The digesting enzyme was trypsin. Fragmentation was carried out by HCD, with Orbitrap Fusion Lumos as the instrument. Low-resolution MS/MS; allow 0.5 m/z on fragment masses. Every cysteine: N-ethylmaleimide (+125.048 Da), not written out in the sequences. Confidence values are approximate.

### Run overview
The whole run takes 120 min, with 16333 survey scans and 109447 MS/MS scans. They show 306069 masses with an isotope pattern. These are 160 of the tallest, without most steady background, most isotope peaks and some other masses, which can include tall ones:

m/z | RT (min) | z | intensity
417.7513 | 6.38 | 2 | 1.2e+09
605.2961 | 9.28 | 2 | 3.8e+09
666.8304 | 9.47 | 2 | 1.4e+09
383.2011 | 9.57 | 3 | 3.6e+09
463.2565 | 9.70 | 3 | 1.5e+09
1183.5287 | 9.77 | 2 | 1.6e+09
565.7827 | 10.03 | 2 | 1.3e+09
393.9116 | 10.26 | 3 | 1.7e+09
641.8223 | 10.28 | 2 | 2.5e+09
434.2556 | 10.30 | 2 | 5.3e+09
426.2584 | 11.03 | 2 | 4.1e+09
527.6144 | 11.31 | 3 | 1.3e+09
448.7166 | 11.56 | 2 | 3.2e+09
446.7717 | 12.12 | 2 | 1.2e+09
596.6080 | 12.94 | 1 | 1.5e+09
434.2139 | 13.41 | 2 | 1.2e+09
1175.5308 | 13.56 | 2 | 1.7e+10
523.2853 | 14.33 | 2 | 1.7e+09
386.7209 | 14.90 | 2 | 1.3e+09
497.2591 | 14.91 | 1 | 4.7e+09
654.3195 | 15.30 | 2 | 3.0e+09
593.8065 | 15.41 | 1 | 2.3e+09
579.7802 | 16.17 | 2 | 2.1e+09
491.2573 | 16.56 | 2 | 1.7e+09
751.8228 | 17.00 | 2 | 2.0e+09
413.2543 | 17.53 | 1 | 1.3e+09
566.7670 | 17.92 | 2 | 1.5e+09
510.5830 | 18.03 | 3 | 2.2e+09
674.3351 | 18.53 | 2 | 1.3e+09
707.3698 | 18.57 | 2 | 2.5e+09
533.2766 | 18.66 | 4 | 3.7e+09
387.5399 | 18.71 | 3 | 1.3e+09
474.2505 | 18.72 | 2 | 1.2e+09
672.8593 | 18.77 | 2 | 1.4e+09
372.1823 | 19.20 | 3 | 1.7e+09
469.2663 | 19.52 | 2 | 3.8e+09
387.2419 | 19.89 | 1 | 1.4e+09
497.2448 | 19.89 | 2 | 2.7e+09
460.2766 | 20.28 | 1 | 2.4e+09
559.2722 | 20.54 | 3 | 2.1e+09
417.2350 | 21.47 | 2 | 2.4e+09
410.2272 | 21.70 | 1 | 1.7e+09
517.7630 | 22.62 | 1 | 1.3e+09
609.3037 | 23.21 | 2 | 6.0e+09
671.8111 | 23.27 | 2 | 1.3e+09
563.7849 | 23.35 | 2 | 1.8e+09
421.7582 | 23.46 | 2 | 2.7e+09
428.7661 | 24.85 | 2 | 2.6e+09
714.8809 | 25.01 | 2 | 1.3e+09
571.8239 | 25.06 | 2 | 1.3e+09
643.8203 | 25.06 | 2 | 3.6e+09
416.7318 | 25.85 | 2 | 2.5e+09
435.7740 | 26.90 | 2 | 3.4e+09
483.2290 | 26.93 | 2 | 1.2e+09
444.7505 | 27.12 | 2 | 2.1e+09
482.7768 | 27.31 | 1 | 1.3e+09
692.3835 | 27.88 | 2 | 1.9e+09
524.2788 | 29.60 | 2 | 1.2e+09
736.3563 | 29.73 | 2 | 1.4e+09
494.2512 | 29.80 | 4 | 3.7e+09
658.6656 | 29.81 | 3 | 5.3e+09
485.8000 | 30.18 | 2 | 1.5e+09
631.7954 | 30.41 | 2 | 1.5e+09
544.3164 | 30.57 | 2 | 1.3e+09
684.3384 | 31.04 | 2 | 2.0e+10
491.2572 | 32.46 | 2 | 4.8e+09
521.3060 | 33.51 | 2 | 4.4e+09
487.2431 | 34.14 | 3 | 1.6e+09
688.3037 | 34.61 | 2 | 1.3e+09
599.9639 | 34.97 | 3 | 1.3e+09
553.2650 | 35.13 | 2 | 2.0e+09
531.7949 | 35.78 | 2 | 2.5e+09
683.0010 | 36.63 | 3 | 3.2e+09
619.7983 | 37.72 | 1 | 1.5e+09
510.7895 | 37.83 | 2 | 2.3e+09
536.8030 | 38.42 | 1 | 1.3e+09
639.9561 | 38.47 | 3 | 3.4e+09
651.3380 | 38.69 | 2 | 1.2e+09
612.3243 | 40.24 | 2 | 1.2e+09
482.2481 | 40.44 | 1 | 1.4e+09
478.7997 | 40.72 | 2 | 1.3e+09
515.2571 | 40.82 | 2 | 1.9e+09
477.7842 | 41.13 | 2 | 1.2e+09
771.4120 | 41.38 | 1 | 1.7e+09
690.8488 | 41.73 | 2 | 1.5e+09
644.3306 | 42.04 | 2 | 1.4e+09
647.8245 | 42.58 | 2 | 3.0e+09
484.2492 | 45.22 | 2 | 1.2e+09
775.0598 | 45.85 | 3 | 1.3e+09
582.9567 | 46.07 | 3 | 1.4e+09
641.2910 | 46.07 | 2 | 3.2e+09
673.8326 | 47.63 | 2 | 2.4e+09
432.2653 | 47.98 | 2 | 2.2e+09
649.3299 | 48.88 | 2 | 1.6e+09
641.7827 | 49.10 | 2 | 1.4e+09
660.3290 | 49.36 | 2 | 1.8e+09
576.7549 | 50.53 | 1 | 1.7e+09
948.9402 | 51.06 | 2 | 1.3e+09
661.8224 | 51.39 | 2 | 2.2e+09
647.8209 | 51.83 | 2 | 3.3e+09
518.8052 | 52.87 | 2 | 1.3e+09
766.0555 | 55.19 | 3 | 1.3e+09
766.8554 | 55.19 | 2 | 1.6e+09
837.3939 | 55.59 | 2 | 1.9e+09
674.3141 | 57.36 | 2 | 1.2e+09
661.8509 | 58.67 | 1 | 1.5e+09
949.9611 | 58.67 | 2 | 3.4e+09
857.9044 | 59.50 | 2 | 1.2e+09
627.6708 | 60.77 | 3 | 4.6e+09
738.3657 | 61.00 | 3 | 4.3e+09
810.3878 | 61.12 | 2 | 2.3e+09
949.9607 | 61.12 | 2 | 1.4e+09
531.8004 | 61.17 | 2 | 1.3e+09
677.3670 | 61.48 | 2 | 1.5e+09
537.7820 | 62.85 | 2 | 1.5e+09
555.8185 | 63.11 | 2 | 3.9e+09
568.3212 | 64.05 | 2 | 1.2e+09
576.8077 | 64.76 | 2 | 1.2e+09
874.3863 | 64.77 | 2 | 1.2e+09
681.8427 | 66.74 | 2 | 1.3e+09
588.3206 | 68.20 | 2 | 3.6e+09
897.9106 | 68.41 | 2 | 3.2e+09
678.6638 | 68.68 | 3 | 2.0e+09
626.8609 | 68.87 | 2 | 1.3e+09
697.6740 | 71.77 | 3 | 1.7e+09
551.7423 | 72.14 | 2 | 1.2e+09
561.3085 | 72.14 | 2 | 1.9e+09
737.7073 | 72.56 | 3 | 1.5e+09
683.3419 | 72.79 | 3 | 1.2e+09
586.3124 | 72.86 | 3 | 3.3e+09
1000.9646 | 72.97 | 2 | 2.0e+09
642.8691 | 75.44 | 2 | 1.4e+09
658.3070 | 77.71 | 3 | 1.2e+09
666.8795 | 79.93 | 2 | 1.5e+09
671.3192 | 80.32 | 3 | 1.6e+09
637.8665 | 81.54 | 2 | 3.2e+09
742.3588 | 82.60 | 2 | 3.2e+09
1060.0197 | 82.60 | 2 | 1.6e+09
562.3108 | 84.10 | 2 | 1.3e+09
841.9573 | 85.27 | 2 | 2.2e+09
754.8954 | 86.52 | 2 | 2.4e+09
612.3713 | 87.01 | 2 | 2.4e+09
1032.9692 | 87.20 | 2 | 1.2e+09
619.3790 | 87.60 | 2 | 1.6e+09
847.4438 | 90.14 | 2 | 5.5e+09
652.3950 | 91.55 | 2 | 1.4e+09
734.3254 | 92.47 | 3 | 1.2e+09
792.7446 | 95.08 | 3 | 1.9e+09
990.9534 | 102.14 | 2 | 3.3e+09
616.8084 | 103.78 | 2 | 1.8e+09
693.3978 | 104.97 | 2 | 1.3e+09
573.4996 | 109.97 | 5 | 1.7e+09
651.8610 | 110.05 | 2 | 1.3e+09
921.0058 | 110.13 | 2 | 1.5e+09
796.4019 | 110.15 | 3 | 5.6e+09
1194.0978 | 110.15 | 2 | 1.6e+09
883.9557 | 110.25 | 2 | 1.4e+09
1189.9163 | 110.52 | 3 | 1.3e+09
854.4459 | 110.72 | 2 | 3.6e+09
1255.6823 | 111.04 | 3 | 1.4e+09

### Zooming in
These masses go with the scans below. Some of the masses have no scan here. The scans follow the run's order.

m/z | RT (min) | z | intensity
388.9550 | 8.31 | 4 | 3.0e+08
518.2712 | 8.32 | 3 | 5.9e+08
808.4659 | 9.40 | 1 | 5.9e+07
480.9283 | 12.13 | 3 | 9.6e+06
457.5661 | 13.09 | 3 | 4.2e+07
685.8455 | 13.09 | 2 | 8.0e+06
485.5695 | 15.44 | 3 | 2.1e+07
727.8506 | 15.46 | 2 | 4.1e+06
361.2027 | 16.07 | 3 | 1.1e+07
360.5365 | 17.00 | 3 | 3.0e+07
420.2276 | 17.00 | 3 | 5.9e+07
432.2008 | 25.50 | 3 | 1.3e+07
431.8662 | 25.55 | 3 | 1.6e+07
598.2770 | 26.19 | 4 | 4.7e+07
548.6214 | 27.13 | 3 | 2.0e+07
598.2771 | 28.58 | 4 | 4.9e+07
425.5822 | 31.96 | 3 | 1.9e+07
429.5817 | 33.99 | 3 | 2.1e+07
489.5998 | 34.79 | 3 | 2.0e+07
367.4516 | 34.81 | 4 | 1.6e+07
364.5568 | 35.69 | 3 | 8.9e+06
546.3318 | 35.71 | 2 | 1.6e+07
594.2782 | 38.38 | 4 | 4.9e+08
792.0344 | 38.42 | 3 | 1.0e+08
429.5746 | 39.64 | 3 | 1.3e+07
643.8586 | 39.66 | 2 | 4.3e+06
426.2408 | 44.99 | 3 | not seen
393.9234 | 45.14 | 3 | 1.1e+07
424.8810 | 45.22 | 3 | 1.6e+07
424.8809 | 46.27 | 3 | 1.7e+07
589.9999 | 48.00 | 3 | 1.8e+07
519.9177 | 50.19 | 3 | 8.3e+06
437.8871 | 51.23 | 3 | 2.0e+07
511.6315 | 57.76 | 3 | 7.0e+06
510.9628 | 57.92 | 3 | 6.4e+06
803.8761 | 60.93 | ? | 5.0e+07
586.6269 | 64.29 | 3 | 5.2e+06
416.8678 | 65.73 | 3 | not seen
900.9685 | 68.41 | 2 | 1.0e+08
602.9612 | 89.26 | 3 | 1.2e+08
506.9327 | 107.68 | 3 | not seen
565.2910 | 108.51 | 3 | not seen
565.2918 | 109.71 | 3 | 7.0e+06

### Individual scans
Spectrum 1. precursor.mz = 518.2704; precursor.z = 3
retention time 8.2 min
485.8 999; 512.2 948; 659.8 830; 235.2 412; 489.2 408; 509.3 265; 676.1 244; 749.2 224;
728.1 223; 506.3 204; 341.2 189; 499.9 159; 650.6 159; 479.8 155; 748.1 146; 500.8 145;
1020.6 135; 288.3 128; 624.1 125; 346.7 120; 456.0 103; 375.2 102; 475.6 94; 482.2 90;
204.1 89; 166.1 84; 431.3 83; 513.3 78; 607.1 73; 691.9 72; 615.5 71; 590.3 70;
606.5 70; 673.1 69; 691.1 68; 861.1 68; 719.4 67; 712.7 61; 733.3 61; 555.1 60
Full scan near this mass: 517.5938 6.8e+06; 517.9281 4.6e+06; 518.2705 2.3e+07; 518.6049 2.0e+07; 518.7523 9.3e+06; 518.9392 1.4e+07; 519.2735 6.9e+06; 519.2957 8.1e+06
Peak assignments:
- 204.1: y2 +GK
- 341.2: y3 +H
- 456.0: y4 +D
- 555.1: y5 +V
- 749.2: y7 +GH
- 375.2: y7++
- 482.2: y9++ +TI
- 1020.6: y10 +G
- 624.1: y12++ +NI
- 659.8: y13++ +A
- 485.8: y14+++ +H
- 235.2: b2 +PH
- 590.3: b6
- 431.3: b9++ +TIG
- 499.9: b10++ +H
- 607.1: b12++ +VD
- 615.5: y12-H2O++
- 719.4: y14-H2O++
- 288.3: y8+++ or b3-H2O
- 512.2: prec-H2O+++
Best candidate: PHANIGTIGHVDHGK
Confidence: 99%

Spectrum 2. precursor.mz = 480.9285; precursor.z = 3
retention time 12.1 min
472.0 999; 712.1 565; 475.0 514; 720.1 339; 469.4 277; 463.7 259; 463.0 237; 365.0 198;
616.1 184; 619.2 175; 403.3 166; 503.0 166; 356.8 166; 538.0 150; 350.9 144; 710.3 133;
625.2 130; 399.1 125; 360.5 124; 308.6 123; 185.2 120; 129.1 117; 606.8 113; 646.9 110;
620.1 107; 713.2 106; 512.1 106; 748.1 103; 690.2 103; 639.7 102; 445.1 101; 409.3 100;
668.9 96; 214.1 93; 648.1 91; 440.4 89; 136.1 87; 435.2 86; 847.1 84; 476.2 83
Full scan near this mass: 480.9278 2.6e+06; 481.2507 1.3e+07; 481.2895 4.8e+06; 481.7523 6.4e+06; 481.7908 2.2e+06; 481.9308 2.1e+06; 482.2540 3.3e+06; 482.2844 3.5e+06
Peak assignments:
- 399.1: y3 +HDK
- 512.1: y4 +I
- 625.2: y5 +I
- 712.1: y6 +S
- 356.8: y6++
- 538.0: y9++ +HLL
- 606.8: y10++ +H
- 503.0: b4
- 616.1: b5 +L
- 308.6: b5++
- 365.0: b6++ +L
- 475.0: prec-H2O+++
- 713.2: y6 isotope
Best candidate: NNHHLLSIIHDK
Confidence: 99%

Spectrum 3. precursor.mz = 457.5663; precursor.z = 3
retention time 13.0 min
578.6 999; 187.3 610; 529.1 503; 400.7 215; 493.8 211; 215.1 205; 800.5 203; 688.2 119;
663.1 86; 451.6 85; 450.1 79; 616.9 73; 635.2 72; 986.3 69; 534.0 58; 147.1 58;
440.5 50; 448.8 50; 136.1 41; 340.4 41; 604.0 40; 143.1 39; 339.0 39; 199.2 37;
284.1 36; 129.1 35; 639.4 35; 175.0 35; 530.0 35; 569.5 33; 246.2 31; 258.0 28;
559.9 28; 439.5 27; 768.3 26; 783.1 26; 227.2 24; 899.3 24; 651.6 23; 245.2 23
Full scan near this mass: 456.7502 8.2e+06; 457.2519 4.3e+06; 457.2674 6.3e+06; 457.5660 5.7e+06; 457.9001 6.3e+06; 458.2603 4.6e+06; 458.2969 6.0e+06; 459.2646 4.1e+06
Peak assignments:
- 175.0: y1 +R
- 534.0: y4 +NNM
- 663.1: y5 +E
- 800.5: y6 +H
- 400.7: y6++
- 899.3: y7 +V
- 450.1: y7++
- 986.3: y8 +S
- 493.8: y8++
- 529.1: y9++ +A
- 578.6: y10++ +V
- 635.2: y11++ +L
- 215.1: b2 +TL
- 187.3: a2
- 451.6: prec-H2O+++
Best candidate: TLVASVHENNMR
Confidence: 99%

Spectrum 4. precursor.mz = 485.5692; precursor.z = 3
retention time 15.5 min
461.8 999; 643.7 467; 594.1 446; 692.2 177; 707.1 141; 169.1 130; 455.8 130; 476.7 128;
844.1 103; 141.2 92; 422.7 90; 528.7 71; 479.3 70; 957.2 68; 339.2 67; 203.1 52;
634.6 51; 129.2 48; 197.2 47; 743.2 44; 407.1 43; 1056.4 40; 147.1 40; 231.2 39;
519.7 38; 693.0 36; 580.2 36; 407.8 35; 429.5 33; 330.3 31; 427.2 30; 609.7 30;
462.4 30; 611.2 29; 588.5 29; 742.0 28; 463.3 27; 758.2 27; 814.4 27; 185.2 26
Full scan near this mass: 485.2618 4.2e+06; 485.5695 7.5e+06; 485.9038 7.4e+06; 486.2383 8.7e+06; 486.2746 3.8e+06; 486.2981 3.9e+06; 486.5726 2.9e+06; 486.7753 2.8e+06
Peak assignments:
- 147.1: y1 +K
- 707.1: y6
- 844.1: y7 +H
- 422.7: y7++
- 957.2: y8 +L
- 479.3: y8++
- 1056.4: y9 +V
- 528.7: y9++
- 594.1: y10++ +M
- 643.7: y11++ +V
- 692.2: y12++ +P
- 461.8: y12+++
- 169.1: b2 +AP
- 611.2: b6
- 519.7: y9-H2O++
- 455.8: y12-H2O+++
- 141.2: a2
Best candidate: APVMVLHSDDNEK
Confidence: 99%

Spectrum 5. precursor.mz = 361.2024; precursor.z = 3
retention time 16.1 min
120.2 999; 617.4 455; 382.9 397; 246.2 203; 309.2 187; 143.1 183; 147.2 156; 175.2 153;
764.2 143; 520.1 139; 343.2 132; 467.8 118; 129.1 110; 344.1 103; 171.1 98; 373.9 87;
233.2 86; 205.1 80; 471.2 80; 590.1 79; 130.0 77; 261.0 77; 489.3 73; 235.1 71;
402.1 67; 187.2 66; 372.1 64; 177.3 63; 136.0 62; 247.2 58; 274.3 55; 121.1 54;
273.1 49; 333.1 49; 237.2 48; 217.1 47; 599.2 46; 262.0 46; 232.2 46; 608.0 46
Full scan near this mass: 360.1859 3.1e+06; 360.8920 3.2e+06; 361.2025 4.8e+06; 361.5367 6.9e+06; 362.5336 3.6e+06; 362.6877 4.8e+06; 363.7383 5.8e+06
Peak assignments:
- 147.2: y1 +K
- 246.2: y2 +V
- 520.1: y4 +HH
- 261.0: y4++
- 617.4: y5 +P
- 309.2: y5++
- 764.2: y6 +F
- 382.9: y6++
- 467.8: y8++ +GI
- 205.1: b2 +FG
- 233.2: b4++ +IF
- 129.1: y1-H2O
- 187.2: b2-H2O
- 120.2: imm. F
Best candidate: FGIFPHHVK
Confidence: 99%

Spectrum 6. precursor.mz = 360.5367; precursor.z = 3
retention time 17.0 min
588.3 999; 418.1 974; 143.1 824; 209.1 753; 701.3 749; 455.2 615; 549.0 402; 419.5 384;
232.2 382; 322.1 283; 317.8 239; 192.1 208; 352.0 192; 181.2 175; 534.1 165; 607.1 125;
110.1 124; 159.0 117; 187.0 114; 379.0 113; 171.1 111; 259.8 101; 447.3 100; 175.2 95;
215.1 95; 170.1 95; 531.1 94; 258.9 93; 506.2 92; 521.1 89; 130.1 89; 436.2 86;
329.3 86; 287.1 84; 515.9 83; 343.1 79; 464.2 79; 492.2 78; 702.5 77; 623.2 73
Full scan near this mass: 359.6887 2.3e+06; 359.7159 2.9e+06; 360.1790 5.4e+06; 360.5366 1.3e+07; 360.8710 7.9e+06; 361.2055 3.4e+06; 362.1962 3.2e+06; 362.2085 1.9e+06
Peak assignments:
- 175.2: y1 +R
- 232.2: y2 +G
- 418.1: y4 +GE
- 531.1: y5 +I
- 588.3: y6 +G
- 701.3: y7 +I
- 419.5: y8++ +H
- 455.2: y9++ +A
- 171.1: b2 +GI
- 379.0: b4 +AH
- 492.2: b5 +I
- 549.0: b6 +G
- 215.1: y2-NH3
- 343.1: y3-H2O
- 143.1: a2
- 464.2: a5
- 181.2: y3++ or b4-H2O++
- 110.1: imm. H
- 702.5: y7 isotope
Best candidate: GIAHIGIGEGR
Confidence: 99%

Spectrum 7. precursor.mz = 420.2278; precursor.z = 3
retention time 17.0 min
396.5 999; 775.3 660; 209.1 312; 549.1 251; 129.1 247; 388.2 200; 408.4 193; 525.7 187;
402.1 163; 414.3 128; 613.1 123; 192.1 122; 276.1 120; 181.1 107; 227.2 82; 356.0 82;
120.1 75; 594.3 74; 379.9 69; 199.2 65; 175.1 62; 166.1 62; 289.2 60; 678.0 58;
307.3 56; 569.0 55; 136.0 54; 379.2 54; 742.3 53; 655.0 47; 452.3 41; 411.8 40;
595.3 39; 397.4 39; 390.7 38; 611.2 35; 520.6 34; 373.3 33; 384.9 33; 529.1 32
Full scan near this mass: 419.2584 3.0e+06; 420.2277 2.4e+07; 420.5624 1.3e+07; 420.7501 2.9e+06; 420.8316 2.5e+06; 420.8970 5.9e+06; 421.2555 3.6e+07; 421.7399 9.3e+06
Peak assignments:
- 175.1: y1 +R
- 289.2: y2 +N
- 402.1: y3 +L
- 549.1: y4 +F
- 775.3: y6 +PE
- 388.2: y6++
- 452.3: y7++ +K
- 525.7: y8++ +F
- 594.3: y9++ +H
- 396.5: y9+++
- 209.1: b2 +AH
- 356.0: b3 +F
- 181.1: a2
- 414.3: prec-H2O+++
- 120.1: imm. F
Best candidate: AHFKPEFLNR
Confidence: 99%

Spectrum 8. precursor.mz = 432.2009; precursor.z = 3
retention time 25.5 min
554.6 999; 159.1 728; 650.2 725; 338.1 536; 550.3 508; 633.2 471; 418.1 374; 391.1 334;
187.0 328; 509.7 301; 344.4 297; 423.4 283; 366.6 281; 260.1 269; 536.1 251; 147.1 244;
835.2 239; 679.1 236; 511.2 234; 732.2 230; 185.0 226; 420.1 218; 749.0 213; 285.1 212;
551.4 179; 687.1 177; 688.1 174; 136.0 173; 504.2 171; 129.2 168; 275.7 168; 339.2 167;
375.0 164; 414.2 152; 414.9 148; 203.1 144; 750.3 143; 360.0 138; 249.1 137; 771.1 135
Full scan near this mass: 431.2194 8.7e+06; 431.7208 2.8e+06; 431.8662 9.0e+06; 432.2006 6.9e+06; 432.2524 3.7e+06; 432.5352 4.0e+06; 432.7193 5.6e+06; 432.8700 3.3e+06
Peak assignments:
- 338.1: y2 +YR
- 550.3: y4 +PD
- 275.7: y4++
- 687.1: y5 +H
- 344.4: y5++
- 418.1: y6++ +F
- 511.2: y8++ +SV
- 554.6: y9++ +S
- 187.0: b2 +DA
- 159.1: a2
- 136.0: imm. Y
- 551.4: y4 isotope
Best candidate: DASSVFHPDYR selected as M+1
Confidence: 99%

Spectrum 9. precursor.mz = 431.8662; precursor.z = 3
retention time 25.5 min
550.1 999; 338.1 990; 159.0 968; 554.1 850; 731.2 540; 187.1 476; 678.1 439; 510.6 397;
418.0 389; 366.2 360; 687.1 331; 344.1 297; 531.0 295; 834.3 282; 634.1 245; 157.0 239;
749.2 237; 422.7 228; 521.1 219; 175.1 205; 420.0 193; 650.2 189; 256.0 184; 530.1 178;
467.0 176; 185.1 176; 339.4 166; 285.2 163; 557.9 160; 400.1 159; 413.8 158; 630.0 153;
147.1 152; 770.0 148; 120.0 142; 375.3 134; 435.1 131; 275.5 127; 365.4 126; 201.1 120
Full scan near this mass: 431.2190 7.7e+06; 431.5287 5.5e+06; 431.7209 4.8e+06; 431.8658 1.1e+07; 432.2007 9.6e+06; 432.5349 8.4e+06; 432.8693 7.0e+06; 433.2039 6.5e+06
Peak assignments:
- 175.1: y1 +R
- 338.1: y2 +Y
- 550.1: y4 +PD
- 687.1: y5 +H
- 344.1: y5++
- 834.3: y6 +F
- 418.0: y6++
- 467.0: y7++ +V
- 510.6: y8++ +S
- 554.1: y9++ +S
- 187.1: b2 +DA
- 157.0: y1-H2O
- 435.1: y3-H2O
- 256.0: b3-H2O
- 159.0: a2
- 120.0: imm. F
Best candidate: DASSVFHPDYR
Confidence: 99%

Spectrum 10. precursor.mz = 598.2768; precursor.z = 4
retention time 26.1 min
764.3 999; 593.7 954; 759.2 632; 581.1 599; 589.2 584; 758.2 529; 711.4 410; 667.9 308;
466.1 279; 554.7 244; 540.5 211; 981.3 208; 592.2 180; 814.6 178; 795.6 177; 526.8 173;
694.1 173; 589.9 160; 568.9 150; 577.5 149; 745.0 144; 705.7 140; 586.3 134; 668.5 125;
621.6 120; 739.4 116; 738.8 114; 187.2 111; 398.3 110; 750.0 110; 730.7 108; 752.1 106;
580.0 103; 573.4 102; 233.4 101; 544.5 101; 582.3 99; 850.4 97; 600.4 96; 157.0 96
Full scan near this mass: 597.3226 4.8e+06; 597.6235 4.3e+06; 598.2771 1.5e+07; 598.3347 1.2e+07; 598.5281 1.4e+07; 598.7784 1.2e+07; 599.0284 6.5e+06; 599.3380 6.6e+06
Peak assignments:
- 466.1: y4
- 581.1: y5 +D
- 694.1: y6 +L
- 398.3: y7++ +T
- 621.6: y11++
- 667.9: y18+++
- 711.4: y19+++ +M
- 764.3: y21+++ +GT
- 157.0: b2 or y1-H2O
- 739.4: b21+++ or y20-H2O+++
- 593.7: prec-H2O++++
Best candidate: VGTMTTVHGYTGDQM(ox)TLDGPHR
Confidence: 80%
Competing matches: VGTM(ox)TTVHGYTGDQMTLDGPHR (prob. 15%)
Localization is not certain.

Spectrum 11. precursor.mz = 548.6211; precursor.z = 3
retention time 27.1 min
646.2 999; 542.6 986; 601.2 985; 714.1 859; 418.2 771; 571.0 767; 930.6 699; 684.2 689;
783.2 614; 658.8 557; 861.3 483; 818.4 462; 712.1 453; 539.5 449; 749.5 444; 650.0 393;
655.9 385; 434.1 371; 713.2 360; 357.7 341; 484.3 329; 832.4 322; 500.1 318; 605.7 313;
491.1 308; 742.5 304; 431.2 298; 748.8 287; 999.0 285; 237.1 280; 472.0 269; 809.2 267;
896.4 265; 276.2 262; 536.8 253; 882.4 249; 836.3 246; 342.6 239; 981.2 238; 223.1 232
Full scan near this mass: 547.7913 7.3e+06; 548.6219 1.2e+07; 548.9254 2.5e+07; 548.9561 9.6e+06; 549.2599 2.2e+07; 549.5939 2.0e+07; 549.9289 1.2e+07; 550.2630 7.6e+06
Peak assignments:
- 434.1: y4
- 571.0: y5 +H
- 684.2: y6 +L
- 783.2: y7 +V
- 930.6: y8 +F
- 237.1: b4++
- 601.2: b5 +Q
- 714.1: b6 +L
- 357.7: b6++
- 861.3: b7 +F
- 431.2: b7++
- 605.7: b10++ +VLH
- 749.5: b13++ +ATD
- 500.1: b13+++
- 342.6: y6++ or y9-H2O+++
- 472.0: b8-H2O++ or b8-NH3++
- 542.6: prec-H2O+++
Best candidate: RDNSQLFVLHATDK
Confidence: 99%

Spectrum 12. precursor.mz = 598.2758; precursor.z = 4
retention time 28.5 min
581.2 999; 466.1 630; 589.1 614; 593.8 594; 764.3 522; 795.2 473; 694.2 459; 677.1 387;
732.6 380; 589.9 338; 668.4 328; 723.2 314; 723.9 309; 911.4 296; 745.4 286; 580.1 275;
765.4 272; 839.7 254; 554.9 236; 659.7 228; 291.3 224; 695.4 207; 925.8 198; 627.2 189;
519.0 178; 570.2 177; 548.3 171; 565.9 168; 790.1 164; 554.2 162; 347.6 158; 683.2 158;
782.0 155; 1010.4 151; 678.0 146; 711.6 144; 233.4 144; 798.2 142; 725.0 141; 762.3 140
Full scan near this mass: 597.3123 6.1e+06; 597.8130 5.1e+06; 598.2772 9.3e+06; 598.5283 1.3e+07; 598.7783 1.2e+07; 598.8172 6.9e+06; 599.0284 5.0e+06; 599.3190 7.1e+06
Peak assignments:
- 466.1: y4
- 233.4: y4++
- 581.2: y5 +D
- 291.3: y5++
- 694.2: y6 +L
- 347.6: y6++
- 795.2: y7 +T
- 711.6: y19+++
- 764.3: y21+++ +GT
- 732.6: b14++
- 798.2: b15++ +M
- 589.1: b6-H2O
- 659.7: b13-H2O++
- 723.9: b14-H2O++
- 839.7: b16-H2O++
- 593.8: prec-H2O++++
- 695.4: y6 isotope
Best candidate: VGTM(ox)TTVHGYTGDQMTLDGPHR
Confidence: 75%
Competing matches: VGTMTTVHGYTGDQM(ox)TLDGPHR (prob. 15%)
Localization is not certain.

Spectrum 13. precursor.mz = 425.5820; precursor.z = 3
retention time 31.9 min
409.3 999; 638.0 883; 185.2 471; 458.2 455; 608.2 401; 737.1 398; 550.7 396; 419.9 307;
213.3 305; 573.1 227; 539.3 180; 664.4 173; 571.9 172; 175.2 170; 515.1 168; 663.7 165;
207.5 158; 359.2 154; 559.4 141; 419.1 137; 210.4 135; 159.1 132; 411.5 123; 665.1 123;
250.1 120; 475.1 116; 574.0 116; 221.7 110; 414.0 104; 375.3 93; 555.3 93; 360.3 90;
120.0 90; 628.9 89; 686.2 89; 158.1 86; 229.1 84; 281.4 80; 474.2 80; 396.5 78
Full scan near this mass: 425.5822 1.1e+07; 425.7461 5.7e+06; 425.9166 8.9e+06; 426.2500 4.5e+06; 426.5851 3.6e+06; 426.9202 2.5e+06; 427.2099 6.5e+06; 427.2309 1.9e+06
Peak assignments:
- 175.2: y1 +R
- 359.2: y3 +LA
- 458.2: y4 +V
- 573.1: y5 +D
- 686.2: y6 +L
- 221.7: b3++ +RRE
- 409.3: b6++ +FLD
- 515.1: b8++ +VL
- 550.7: b9++ +A
- 158.1: y1-NH3
- 419.9: prec-H2O+++
- 120.0: imm. F
Best candidate: RREFLDVLAR
Confidence: 99%

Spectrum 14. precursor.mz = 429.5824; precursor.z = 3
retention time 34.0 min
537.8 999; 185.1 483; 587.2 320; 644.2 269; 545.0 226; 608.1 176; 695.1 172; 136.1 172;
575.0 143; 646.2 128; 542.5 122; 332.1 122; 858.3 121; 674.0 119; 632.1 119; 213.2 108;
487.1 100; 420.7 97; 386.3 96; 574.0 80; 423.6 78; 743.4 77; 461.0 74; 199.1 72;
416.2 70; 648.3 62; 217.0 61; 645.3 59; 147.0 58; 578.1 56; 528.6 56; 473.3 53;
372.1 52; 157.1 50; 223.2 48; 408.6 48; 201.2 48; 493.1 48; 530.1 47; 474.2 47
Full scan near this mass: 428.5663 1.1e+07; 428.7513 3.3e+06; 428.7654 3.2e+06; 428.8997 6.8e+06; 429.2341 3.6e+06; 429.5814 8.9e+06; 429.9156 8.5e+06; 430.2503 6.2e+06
Peak assignments:
- 147.0: y1 +K
- 416.2: y3 +IR
- 545.0: y4 +E
- 644.2: y5 +V
- 743.4: y6 +V
- 858.3: y7 +D
- 487.1: y8++ +D
- 537.8: y9++ +T
- 587.2: y10++ +V
- 213.2: b2 +LV
- 420.7: y7-H2O++
- 578.1: y10-H2O++
- 185.1: a2
- 423.6: prec-H2O+++
- 645.3: y5 isotope
Best candidate: LVTDDVVEIRK
Confidence: 99%

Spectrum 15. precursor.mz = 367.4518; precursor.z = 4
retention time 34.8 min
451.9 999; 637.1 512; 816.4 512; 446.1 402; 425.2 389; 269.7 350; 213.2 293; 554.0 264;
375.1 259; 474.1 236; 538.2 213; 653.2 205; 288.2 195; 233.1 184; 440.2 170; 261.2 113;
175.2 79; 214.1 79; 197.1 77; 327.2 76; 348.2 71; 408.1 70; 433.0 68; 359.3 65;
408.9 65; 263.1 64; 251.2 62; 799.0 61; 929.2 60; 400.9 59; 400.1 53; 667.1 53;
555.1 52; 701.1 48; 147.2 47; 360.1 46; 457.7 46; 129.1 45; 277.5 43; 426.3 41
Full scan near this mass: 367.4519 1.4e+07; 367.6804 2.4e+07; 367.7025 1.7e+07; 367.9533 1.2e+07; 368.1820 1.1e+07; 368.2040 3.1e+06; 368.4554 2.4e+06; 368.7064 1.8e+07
Peak assignments:
- 175.2: y1 +R
- 288.2: y2 +I
- 425.2: y3 +H
- 538.2: y4 +I
- 269.7: y4++
- 653.2: y5 +D
- 400.9: y6++ +F
- 457.7: y7++ +N
- 433.0: y10+++ +RPE
- 451.9: y11+++ +G
- 327.2: b3 +LGR
- 426.3: y3 isotope
Best candidate: LGRPENFDIHIR
Confidence: 99%

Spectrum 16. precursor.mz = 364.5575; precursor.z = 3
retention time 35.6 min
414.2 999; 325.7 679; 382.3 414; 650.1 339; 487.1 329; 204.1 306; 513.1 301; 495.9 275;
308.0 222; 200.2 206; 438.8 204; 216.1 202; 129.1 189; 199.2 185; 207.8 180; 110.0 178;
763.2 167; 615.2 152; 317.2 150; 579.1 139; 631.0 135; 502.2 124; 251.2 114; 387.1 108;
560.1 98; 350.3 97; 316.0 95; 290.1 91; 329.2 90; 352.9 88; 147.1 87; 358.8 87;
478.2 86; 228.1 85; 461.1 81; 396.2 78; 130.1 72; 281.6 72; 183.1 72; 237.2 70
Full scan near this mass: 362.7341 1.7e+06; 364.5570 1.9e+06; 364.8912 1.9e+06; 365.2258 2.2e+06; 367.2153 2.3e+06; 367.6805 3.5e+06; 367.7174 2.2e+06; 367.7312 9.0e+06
Peak assignments:
- 147.1: y1 +K
- 204.1: y2 +G
- 317.2: y3 +I
- 414.2: y4 +P
- 207.8: y4++
- 513.1: y5 +V
- 650.1: y6 +H
- 325.7: y6++
- 763.2: y7 +I
- 382.3: y7++
- 438.8: y8++ +I
- 495.9: y9++ +N
- 216.1: b2 +TN
- 329.2: b3 +I
- 579.1: b5 +IH
- 290.1: b5++
- 396.2: y4-H2O
- 110.0: imm. H
Best candidate: TNIIHVPIGK
Confidence: 99%

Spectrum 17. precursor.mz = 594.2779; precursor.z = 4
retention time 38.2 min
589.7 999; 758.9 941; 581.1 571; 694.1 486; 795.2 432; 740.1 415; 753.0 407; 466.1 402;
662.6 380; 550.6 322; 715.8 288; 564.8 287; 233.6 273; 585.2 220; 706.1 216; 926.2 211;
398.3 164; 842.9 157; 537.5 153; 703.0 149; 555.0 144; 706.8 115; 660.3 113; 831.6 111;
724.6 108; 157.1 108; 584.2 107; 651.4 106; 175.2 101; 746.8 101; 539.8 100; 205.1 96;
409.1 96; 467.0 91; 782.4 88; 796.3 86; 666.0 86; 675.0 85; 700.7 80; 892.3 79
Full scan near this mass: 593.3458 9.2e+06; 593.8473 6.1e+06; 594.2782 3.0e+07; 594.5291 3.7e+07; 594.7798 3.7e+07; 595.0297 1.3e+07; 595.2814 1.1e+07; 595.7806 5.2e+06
Peak assignments:
- 409.1: y3 +PHR
- 205.1: y3++
- 466.1: y4 +G
- 233.6: y4++
- 581.1: y5 +D
- 694.1: y6 +L
- 795.2: y7 +T
- 398.3: y7++
- 926.2: y8 +M
- 585.2: y10++ +DQ
- 842.9: y15++
- 892.3: y16++ +V
- 662.6: y18+++ +TT
- 740.1: y20+++ +TM
- 758.9: y21+++ +G
- 724.6: b14++
- 715.8: b14-H2O++
- 589.7: prec-H2O++++
- 467.0: y4 isotope
- 796.3: y7 isotope
Best candidate: VGTMTTVHGYTGDQMTLDGPHR
Confidence: 99%

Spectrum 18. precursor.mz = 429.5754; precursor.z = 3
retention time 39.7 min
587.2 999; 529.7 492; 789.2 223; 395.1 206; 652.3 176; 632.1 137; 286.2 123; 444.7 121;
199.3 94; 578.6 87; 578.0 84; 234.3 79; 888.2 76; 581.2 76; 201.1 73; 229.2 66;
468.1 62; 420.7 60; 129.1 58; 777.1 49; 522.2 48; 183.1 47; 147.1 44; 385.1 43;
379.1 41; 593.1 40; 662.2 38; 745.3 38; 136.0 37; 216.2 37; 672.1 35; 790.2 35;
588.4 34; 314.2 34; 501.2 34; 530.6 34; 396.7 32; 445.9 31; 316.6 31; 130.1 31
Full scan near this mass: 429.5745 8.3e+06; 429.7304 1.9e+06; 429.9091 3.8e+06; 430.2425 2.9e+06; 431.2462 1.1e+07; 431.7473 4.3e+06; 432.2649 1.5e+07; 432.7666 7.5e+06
Peak assignments:
- 147.1: y1 +K
- 234.3: y2 +S
- 199.3: y3++ +Y
- 468.1: y4 +A
- 581.2: y5 +I
- 652.3: y6 +A
- 789.2: y7 +H
- 395.1: y7++
- 444.7: y8++ +V
- 501.2: y9++ +L
- 529.7: y10++ +G
- 587.2: y11++ +D
- 229.2: b2 +ID
- 286.2: b3 +G
- 129.1: y1-H2O
- 379.1: y3-H2O
- 201.1: a2
- 578.6: y11-H2O++ or y11-NH3++
- 136.0: imm. Y
- 790.2: y7 isotope
Best candidate: IDGLVHAIAYSK
Confidence: 99%

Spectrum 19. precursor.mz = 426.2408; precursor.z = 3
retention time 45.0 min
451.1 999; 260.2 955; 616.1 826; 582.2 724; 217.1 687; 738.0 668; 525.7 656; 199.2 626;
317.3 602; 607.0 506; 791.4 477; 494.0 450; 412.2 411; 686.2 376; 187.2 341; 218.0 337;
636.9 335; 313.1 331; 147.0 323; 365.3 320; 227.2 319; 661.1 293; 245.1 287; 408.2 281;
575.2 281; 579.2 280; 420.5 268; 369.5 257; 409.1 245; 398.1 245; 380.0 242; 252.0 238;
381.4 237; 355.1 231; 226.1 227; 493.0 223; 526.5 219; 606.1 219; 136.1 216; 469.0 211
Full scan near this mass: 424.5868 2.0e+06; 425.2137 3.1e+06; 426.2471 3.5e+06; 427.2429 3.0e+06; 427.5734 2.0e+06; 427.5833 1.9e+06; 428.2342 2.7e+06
Peak assignments:
- 147.0: y1 +K
- 260.2: y2 +I
- 616.1: y5 +EQV
- 365.3: y6++ +I
- 451.1: b3 +YRM
- 226.1: b3++
- 661.1: b5 +PI
- 420.5: prec-H2O+++
- 136.1: imm. Y
Best candidate: YRMPIEQVIK
Confidence: 95%

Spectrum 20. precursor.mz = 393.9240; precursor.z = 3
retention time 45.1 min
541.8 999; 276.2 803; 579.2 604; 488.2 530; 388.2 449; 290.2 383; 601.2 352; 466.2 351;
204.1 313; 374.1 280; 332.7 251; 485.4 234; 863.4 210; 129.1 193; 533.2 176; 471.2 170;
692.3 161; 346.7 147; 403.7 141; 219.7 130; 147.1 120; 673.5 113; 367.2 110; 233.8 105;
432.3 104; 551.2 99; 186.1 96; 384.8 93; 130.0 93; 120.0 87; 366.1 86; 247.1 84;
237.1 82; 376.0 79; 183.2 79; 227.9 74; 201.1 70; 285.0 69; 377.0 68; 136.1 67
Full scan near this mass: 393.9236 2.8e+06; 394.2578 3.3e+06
Peak assignments:
- 147.1: y1 +K
- 204.1: y2 +G
- 374.1: y4 +GL
- 488.2: y5 +N
- 601.2: y6 +L
- 485.4: y9++ +RVI
- 541.8: y10++ +L
- 367.2: b3 +PLR
- 466.2: b4 +V
- 233.8: b4++
- 579.2: b5 +I
- 290.2: b5++
- 692.3: b6 +L
- 346.7: b6++
- 403.7: b7++ +N
- 863.4: b8 +G
- 432.3: b8++
- 471.2: y5-NH3
- 183.2: a2
- 388.2: prec-H2O+++
Best candidate: PLRVILNGLGK
Confidence: 99%

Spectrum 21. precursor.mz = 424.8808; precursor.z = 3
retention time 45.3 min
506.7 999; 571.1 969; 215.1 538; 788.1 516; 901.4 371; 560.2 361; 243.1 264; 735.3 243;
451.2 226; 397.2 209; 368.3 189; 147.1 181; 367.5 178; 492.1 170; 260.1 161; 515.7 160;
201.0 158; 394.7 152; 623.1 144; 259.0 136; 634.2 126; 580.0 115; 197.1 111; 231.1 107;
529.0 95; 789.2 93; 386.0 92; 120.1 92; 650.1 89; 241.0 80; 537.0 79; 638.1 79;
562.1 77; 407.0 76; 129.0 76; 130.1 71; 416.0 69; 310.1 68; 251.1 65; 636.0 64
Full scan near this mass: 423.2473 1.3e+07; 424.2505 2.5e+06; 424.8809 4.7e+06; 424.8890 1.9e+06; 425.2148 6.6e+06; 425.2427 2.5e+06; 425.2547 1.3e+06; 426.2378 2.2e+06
Peak assignments:
- 147.1: y1 +K
- 260.1: y2 +L
- 397.2: y3 +H
- 560.2: y4 +Y
- 394.7: y5++ +C
- 901.4: y6 +L
- 451.2: y6++
- 515.7: y7++ +E
- 580.0: y8++ +E
- 129.0: y1-H2O
- 215.1: a2
- 243.1: b2 or b4++
Best candidate: LEELCYHLK
Confidence: 99%

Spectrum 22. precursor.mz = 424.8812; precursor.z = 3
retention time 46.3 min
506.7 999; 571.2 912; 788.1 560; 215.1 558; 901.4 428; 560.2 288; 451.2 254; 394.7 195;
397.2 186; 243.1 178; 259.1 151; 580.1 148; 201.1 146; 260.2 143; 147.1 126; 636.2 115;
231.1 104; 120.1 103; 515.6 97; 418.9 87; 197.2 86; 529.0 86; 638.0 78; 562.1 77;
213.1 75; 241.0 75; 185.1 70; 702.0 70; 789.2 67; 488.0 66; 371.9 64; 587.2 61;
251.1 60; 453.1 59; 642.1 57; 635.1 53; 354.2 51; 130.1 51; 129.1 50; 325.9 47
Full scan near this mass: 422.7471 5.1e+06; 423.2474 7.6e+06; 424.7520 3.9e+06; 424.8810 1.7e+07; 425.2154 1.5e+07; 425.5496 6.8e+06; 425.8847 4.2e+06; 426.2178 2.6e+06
Same precursor as scan 21. Shared peaks include that scan's y1, y3, y4, y5++, y6, y6++, y7++ and y8++.
Peak assignments:
- 147.1: y1 +K
- 397.2: y3 +HL
- 560.2: y4 +Y
- 788.1: y5 +C
- 394.7: y5++
- 901.4: y6 +L
- 451.2: y6++
- 515.6: y7++ +E
- 580.1: y8++ +E
- 371.9: b3 +LEE
- 129.1: y1-H2O
- 130.1: y1-NH3
- 571.2: y8-H2O++
- 354.2: b3-H2O
- 215.1: a2
- 418.9: prec-H2O+++
- 789.2: y5 isotope
Best candidate: LEELCYHLK
Confidence: 99%

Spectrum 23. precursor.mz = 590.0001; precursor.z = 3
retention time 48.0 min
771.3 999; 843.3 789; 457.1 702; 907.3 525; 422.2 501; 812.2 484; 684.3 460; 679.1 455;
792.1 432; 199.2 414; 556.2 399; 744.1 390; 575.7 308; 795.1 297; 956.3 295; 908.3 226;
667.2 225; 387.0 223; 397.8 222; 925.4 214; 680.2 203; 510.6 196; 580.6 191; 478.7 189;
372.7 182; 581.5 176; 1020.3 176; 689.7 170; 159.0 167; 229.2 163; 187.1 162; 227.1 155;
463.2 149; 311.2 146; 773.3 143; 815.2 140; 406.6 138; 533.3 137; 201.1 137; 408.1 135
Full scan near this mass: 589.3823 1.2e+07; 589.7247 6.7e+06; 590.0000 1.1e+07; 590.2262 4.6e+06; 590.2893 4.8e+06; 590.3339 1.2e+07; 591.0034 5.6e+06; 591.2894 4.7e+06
Peak assignments:
- 457.1: y5
- 229.2: y5++
- 556.2: y6 +V
- 684.3: y7 +Q
- 812.2: y8 +Q
- 406.6: y8++
- 925.4: y9 +L
- 463.2: y9++
- 744.1: b7
- 372.7: b7++
- 843.3: b8 +V
- 422.2: b8++
- 956.3: b9 +L
- 478.7: b9++
- 667.2: y7-NH3
- 773.3: y15-H2O++
- 187.1: b2-H2O
Best candidate: GFARPSQVLQQVPAAAK
Confidence: 90%

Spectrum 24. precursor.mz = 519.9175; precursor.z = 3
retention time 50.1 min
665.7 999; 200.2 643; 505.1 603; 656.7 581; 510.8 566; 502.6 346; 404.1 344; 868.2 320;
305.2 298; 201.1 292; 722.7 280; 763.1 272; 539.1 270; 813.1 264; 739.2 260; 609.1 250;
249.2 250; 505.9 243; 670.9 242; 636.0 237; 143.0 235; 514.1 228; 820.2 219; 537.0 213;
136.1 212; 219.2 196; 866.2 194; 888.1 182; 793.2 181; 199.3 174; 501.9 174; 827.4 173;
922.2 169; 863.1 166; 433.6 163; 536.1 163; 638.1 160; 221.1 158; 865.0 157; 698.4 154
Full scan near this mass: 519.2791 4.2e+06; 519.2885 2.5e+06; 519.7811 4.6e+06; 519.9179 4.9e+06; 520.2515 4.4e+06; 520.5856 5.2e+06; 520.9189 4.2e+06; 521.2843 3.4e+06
Peak assignments:
- 305.2: y3 +TGK
- 404.1: y4 +V
- 505.1: y5 +T
- 609.1: y10++
- 665.7: y11++ +L
- 722.7: y12++ +L
- 922.2: b7
- 656.7: y11-H2O++
- 200.2: a2
- 514.1: prec-H2O+++
Best candidate: NLLHTDCMTVTGK
Confidence: 99%

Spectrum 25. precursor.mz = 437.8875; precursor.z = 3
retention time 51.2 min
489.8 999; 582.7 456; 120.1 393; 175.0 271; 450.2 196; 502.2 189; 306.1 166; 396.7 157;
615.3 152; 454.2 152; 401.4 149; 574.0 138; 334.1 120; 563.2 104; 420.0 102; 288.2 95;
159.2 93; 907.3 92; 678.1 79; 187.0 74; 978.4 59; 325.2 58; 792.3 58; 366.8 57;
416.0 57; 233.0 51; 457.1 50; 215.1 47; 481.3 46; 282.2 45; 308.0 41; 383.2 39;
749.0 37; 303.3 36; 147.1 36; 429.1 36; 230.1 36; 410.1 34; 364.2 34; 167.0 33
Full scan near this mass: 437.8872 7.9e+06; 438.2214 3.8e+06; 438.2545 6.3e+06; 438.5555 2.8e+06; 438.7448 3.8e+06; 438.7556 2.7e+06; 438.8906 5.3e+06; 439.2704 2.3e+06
Peak assignments:
- 147.1: y1 +K
- 450.2: y3 +FR
- 563.2: y4 +I
- 282.2: y4++
- 678.1: y5 +D
- 792.3: y6 +N
- 396.7: y6++
- 907.3: y7 +D
- 454.2: y7++
- 978.4: y8 +A
- 489.8: y8++
- 582.7: y9++ +W
- 334.1: b2 +FW
- 749.0: b6
- 502.2: b4-H2O
- 306.1: a2
- 120.1: imm. F
- 159.2: imm. W
Best candidate: FWADNDIFRK
Confidence: 99%

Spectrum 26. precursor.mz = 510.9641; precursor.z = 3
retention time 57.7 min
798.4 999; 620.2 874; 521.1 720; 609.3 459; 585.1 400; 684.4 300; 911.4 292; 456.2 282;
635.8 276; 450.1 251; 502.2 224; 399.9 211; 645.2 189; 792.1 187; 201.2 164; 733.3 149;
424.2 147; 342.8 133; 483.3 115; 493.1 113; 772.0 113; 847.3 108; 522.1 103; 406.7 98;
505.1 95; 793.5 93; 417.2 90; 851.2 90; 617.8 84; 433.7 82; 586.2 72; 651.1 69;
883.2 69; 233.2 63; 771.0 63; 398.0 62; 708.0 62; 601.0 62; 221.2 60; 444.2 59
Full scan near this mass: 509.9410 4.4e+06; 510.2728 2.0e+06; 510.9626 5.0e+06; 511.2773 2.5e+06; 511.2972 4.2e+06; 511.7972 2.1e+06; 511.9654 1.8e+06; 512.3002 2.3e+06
Peak assignments:
- 450.1: y4
- 521.1: y5 +A
- 620.2: y6 +V
- 733.3: y7 +I
- 847.3: y8 +N
- 424.2: y8++
- 417.2: b3 +RIF
- 684.4: b6 +PAV
- 342.8: b6++
- 798.4: b7 +N
- 399.9: b7++
- 911.4: b8 +I
- 456.2: b8++
- 585.1: b5 or b11++
- 505.1: prec-H2O+++
- 522.1: y5 isotope
Best candidate: RIFPAVNIVASSTR
Confidence: 99%

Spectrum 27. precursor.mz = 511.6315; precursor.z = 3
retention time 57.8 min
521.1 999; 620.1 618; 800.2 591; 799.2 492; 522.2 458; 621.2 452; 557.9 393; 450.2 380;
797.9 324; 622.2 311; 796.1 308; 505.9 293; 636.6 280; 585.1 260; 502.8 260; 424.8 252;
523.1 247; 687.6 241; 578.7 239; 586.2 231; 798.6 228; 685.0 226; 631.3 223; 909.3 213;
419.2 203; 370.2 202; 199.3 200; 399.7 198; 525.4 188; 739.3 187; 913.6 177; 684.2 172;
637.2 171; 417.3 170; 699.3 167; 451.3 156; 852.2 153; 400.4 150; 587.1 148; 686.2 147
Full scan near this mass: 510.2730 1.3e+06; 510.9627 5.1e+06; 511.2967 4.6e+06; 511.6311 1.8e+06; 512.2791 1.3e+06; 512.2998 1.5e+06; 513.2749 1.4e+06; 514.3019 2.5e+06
Peak assignments:
- 450.2: y4
- 521.1: y5 +A
- 620.1: y6 +V
- 557.9: y11++
- 631.3: y12++ +F
- 687.6: y13++ +I
- 417.3: b3 +RIF
- 684.2: b6 +PAV
- 798.6: b7 +N
- 399.7: b7++
- 505.9: b9++ +IV
- 585.1: b11++ or b5
- 451.3: y4 isotope
- 522.2: y5 isotope
Best candidate: RIFPAVNIVASSTR selected as M+2
Confidence: 99%

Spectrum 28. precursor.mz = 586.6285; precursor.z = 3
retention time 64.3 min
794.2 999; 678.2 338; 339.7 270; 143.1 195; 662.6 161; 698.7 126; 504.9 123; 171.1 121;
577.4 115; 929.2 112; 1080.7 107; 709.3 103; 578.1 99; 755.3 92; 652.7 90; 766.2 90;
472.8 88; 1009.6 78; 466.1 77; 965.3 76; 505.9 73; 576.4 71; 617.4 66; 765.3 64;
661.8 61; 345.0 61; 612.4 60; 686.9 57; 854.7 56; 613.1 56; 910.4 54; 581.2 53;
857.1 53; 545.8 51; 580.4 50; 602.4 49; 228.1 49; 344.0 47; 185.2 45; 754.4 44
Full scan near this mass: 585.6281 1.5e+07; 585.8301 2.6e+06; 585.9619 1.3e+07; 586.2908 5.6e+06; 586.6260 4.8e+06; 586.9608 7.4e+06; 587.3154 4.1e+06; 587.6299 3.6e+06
Peak assignments:
- 466.1: y4
- 581.2: y5 +D
- 678.2: y6 +P
- 339.7: y6++
- 965.3: y9 +DTA
- 617.4: y11++ +HM
- 652.7: y12++ +A
- 709.3: y13++ +I
- 766.2: y14++ +L
- 794.2: y15++ +G
- 171.1: b2 +AV
- 228.1: b3 +G
- 662.6: b7
- 1009.6: b10 +MDT
- 1080.7: b11 +A
- 143.1: a2
- 755.3: b15-H2O++ or b15-NH3++
Best candidate: AVGLIAHMDTAPDFSGR
Confidence: 99%

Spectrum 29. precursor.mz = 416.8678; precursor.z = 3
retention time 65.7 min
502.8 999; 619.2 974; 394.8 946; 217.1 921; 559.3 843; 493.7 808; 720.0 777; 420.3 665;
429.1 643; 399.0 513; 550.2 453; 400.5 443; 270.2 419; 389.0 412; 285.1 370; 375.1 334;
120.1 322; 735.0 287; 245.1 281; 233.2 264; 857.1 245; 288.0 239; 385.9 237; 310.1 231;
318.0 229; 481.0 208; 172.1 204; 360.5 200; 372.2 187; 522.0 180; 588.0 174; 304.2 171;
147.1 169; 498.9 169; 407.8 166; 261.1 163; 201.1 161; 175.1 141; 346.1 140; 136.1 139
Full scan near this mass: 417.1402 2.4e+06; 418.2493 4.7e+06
Peak assignments:
- 147.1: y1 +K
- 375.1: y2 +C
- 522.0: y3 +F
- 619.2: y4 +P
- 310.1: y4++
- 360.5: y5++ +T
- 429.1: y6++ +H
- 502.8: y7++ +F
- 559.3: y8++ +I
- 245.1: b2 +MI
- 217.1: a2
- 120.1: imm. F
Best candidate: MIFHTPFCK
Confidence: 99%

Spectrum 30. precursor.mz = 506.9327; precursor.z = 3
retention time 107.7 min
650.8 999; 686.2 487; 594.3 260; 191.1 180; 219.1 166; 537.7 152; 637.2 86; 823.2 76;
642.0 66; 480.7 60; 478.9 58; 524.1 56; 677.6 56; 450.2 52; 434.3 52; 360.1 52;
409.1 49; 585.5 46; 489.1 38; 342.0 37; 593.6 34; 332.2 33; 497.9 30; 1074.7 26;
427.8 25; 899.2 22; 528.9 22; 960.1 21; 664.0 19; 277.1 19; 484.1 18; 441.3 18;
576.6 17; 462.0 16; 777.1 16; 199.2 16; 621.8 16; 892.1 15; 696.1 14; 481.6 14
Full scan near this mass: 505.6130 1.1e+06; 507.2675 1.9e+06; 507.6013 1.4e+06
Peak assignments:
- 409.1: y3 +SFR
- 524.1: y4 +D
- 637.2: y5 +L
- 823.2: y6 +W
- 480.7: y7++ +H
- 537.7: y8++ +N
- 594.3: y9++ +L
- 650.8: y10++ +L
- 434.3: y10+++
- 686.2: y11++ +A
- 219.1: b2 +FA
- 332.2: b3 +L
- 191.1: a2
Best candidate: FALLNHWLDSFR
Confidence: 99%

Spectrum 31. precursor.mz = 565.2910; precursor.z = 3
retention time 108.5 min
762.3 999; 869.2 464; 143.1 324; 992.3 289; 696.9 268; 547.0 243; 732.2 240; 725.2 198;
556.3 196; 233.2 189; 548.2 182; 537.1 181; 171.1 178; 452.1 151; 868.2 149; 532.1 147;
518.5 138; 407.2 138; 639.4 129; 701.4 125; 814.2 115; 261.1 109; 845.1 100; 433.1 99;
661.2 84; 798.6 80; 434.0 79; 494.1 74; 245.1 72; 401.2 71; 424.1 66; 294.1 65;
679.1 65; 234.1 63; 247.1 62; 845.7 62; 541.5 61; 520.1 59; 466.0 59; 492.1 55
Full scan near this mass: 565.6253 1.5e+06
Peak assignments:
- 294.1: y2 +FK
- 532.1: y4 +TH
- 732.2: y6 +SL
- 845.1: y7 +L
- 992.3: y8 +F
- 639.4: y11++ +ADV
- 696.9: y12++ +D
- 762.3: y13++ +M
- 541.5: y14+++ +V
- 171.1: b2 +AV
- 537.1: y9-H2O++
- 143.1: a2
Best candidate: AVMDADVFLSLTHFK
Confidence: 99%

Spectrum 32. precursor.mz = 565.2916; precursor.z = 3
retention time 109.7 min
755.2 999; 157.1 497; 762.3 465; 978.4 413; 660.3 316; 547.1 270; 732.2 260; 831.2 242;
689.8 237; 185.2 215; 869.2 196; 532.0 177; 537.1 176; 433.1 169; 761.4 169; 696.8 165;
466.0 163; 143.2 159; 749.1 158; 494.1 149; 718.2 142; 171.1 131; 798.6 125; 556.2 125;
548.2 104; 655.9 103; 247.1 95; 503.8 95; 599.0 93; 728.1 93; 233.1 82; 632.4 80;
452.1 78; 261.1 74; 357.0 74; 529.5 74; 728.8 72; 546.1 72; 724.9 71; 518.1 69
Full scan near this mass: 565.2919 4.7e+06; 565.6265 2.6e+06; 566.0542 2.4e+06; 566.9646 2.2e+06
Same precursor as scan 31. Shared peaks include that scan's b2, y4, y6, y12++ and y13++.
Peak assignments:
- 532.0: y4
- 732.2: y6 +SL
- 546.1: y9++ +VFL
- 696.8: y12++ +DAD
- 762.3: y13++ +M
- 171.1: b2 +AV
- 632.4: b12++
- 537.1: y9-H2O++
- 831.2: b8-H2O
Best candidate: AVMDADVFLSLTHFK
Confidence: 90%

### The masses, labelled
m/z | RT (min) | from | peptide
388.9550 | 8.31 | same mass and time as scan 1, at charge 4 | PHANIGTIGHVDHGK
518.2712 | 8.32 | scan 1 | PHANIGTIGHVDHGK
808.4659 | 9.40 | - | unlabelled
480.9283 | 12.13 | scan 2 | NNHHLLSIIHDK
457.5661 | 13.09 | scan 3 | TLVASVHENNMR
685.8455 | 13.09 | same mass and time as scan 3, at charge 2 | TLVASVHENNMR
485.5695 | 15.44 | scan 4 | APVMVLHSDDNEK
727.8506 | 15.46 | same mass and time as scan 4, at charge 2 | APVMVLHSDDNEK
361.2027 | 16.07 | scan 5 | FGIFPHHVK
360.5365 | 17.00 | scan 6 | GIAHIGIGEGR
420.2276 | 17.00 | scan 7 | AHFKPEFLNR
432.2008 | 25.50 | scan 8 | DASSVFHPDYR selected as M+1
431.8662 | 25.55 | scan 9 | DASSVFHPDYR
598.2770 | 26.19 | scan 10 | VGTMTTVHGYTGDQM(ox)TLDGPHR (site uncertain)
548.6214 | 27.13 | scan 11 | RDNSQLFVLHATDK
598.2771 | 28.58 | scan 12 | VGTM(ox)TTVHGYTGDQMTLDGPHR (site uncertain)
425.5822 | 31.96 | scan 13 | RREFLDVLAR
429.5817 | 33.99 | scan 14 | LVTDDVVEIRK
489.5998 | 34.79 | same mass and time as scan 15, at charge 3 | LGRPENFDIHIR
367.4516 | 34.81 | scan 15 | LGRPENFDIHIR
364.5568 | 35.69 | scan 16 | TNIIHVPIGK
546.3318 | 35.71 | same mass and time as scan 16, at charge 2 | TNIIHVPIGK
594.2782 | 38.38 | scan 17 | VGTMTTVHGYTGDQMTLDGPHR
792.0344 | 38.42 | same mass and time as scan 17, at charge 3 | VGTMTTVHGYTGDQMTLDGPHR
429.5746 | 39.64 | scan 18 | IDGLVHAIAYSK
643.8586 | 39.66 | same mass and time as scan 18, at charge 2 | IDGLVHAIAYSK
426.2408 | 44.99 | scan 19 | YRMPIEQVIK
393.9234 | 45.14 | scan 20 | PLRVILNGLGK
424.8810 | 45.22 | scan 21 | LEELCYHLK
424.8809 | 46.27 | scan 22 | LEELCYHLK
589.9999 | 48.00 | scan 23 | GFARPSQVLQQVPAAAK
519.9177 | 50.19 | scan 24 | NLLHTDCMTVTGK
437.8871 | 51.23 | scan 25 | FWADNDIFRK
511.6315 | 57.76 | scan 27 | RIFPAVNIVASSTR selected as M+2
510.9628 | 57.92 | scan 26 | RIFPAVNIVASSTR
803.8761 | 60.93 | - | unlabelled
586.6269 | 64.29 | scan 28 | AVGLIAHMDTAPDFSGR
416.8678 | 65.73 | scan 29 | MIFHTPFCK
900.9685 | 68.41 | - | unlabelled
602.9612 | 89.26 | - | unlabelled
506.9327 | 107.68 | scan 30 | FALLNHWLDSFR
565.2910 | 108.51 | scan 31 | AVMDADVFLSLTHFK
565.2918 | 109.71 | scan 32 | AVMDADVFLSLTHFK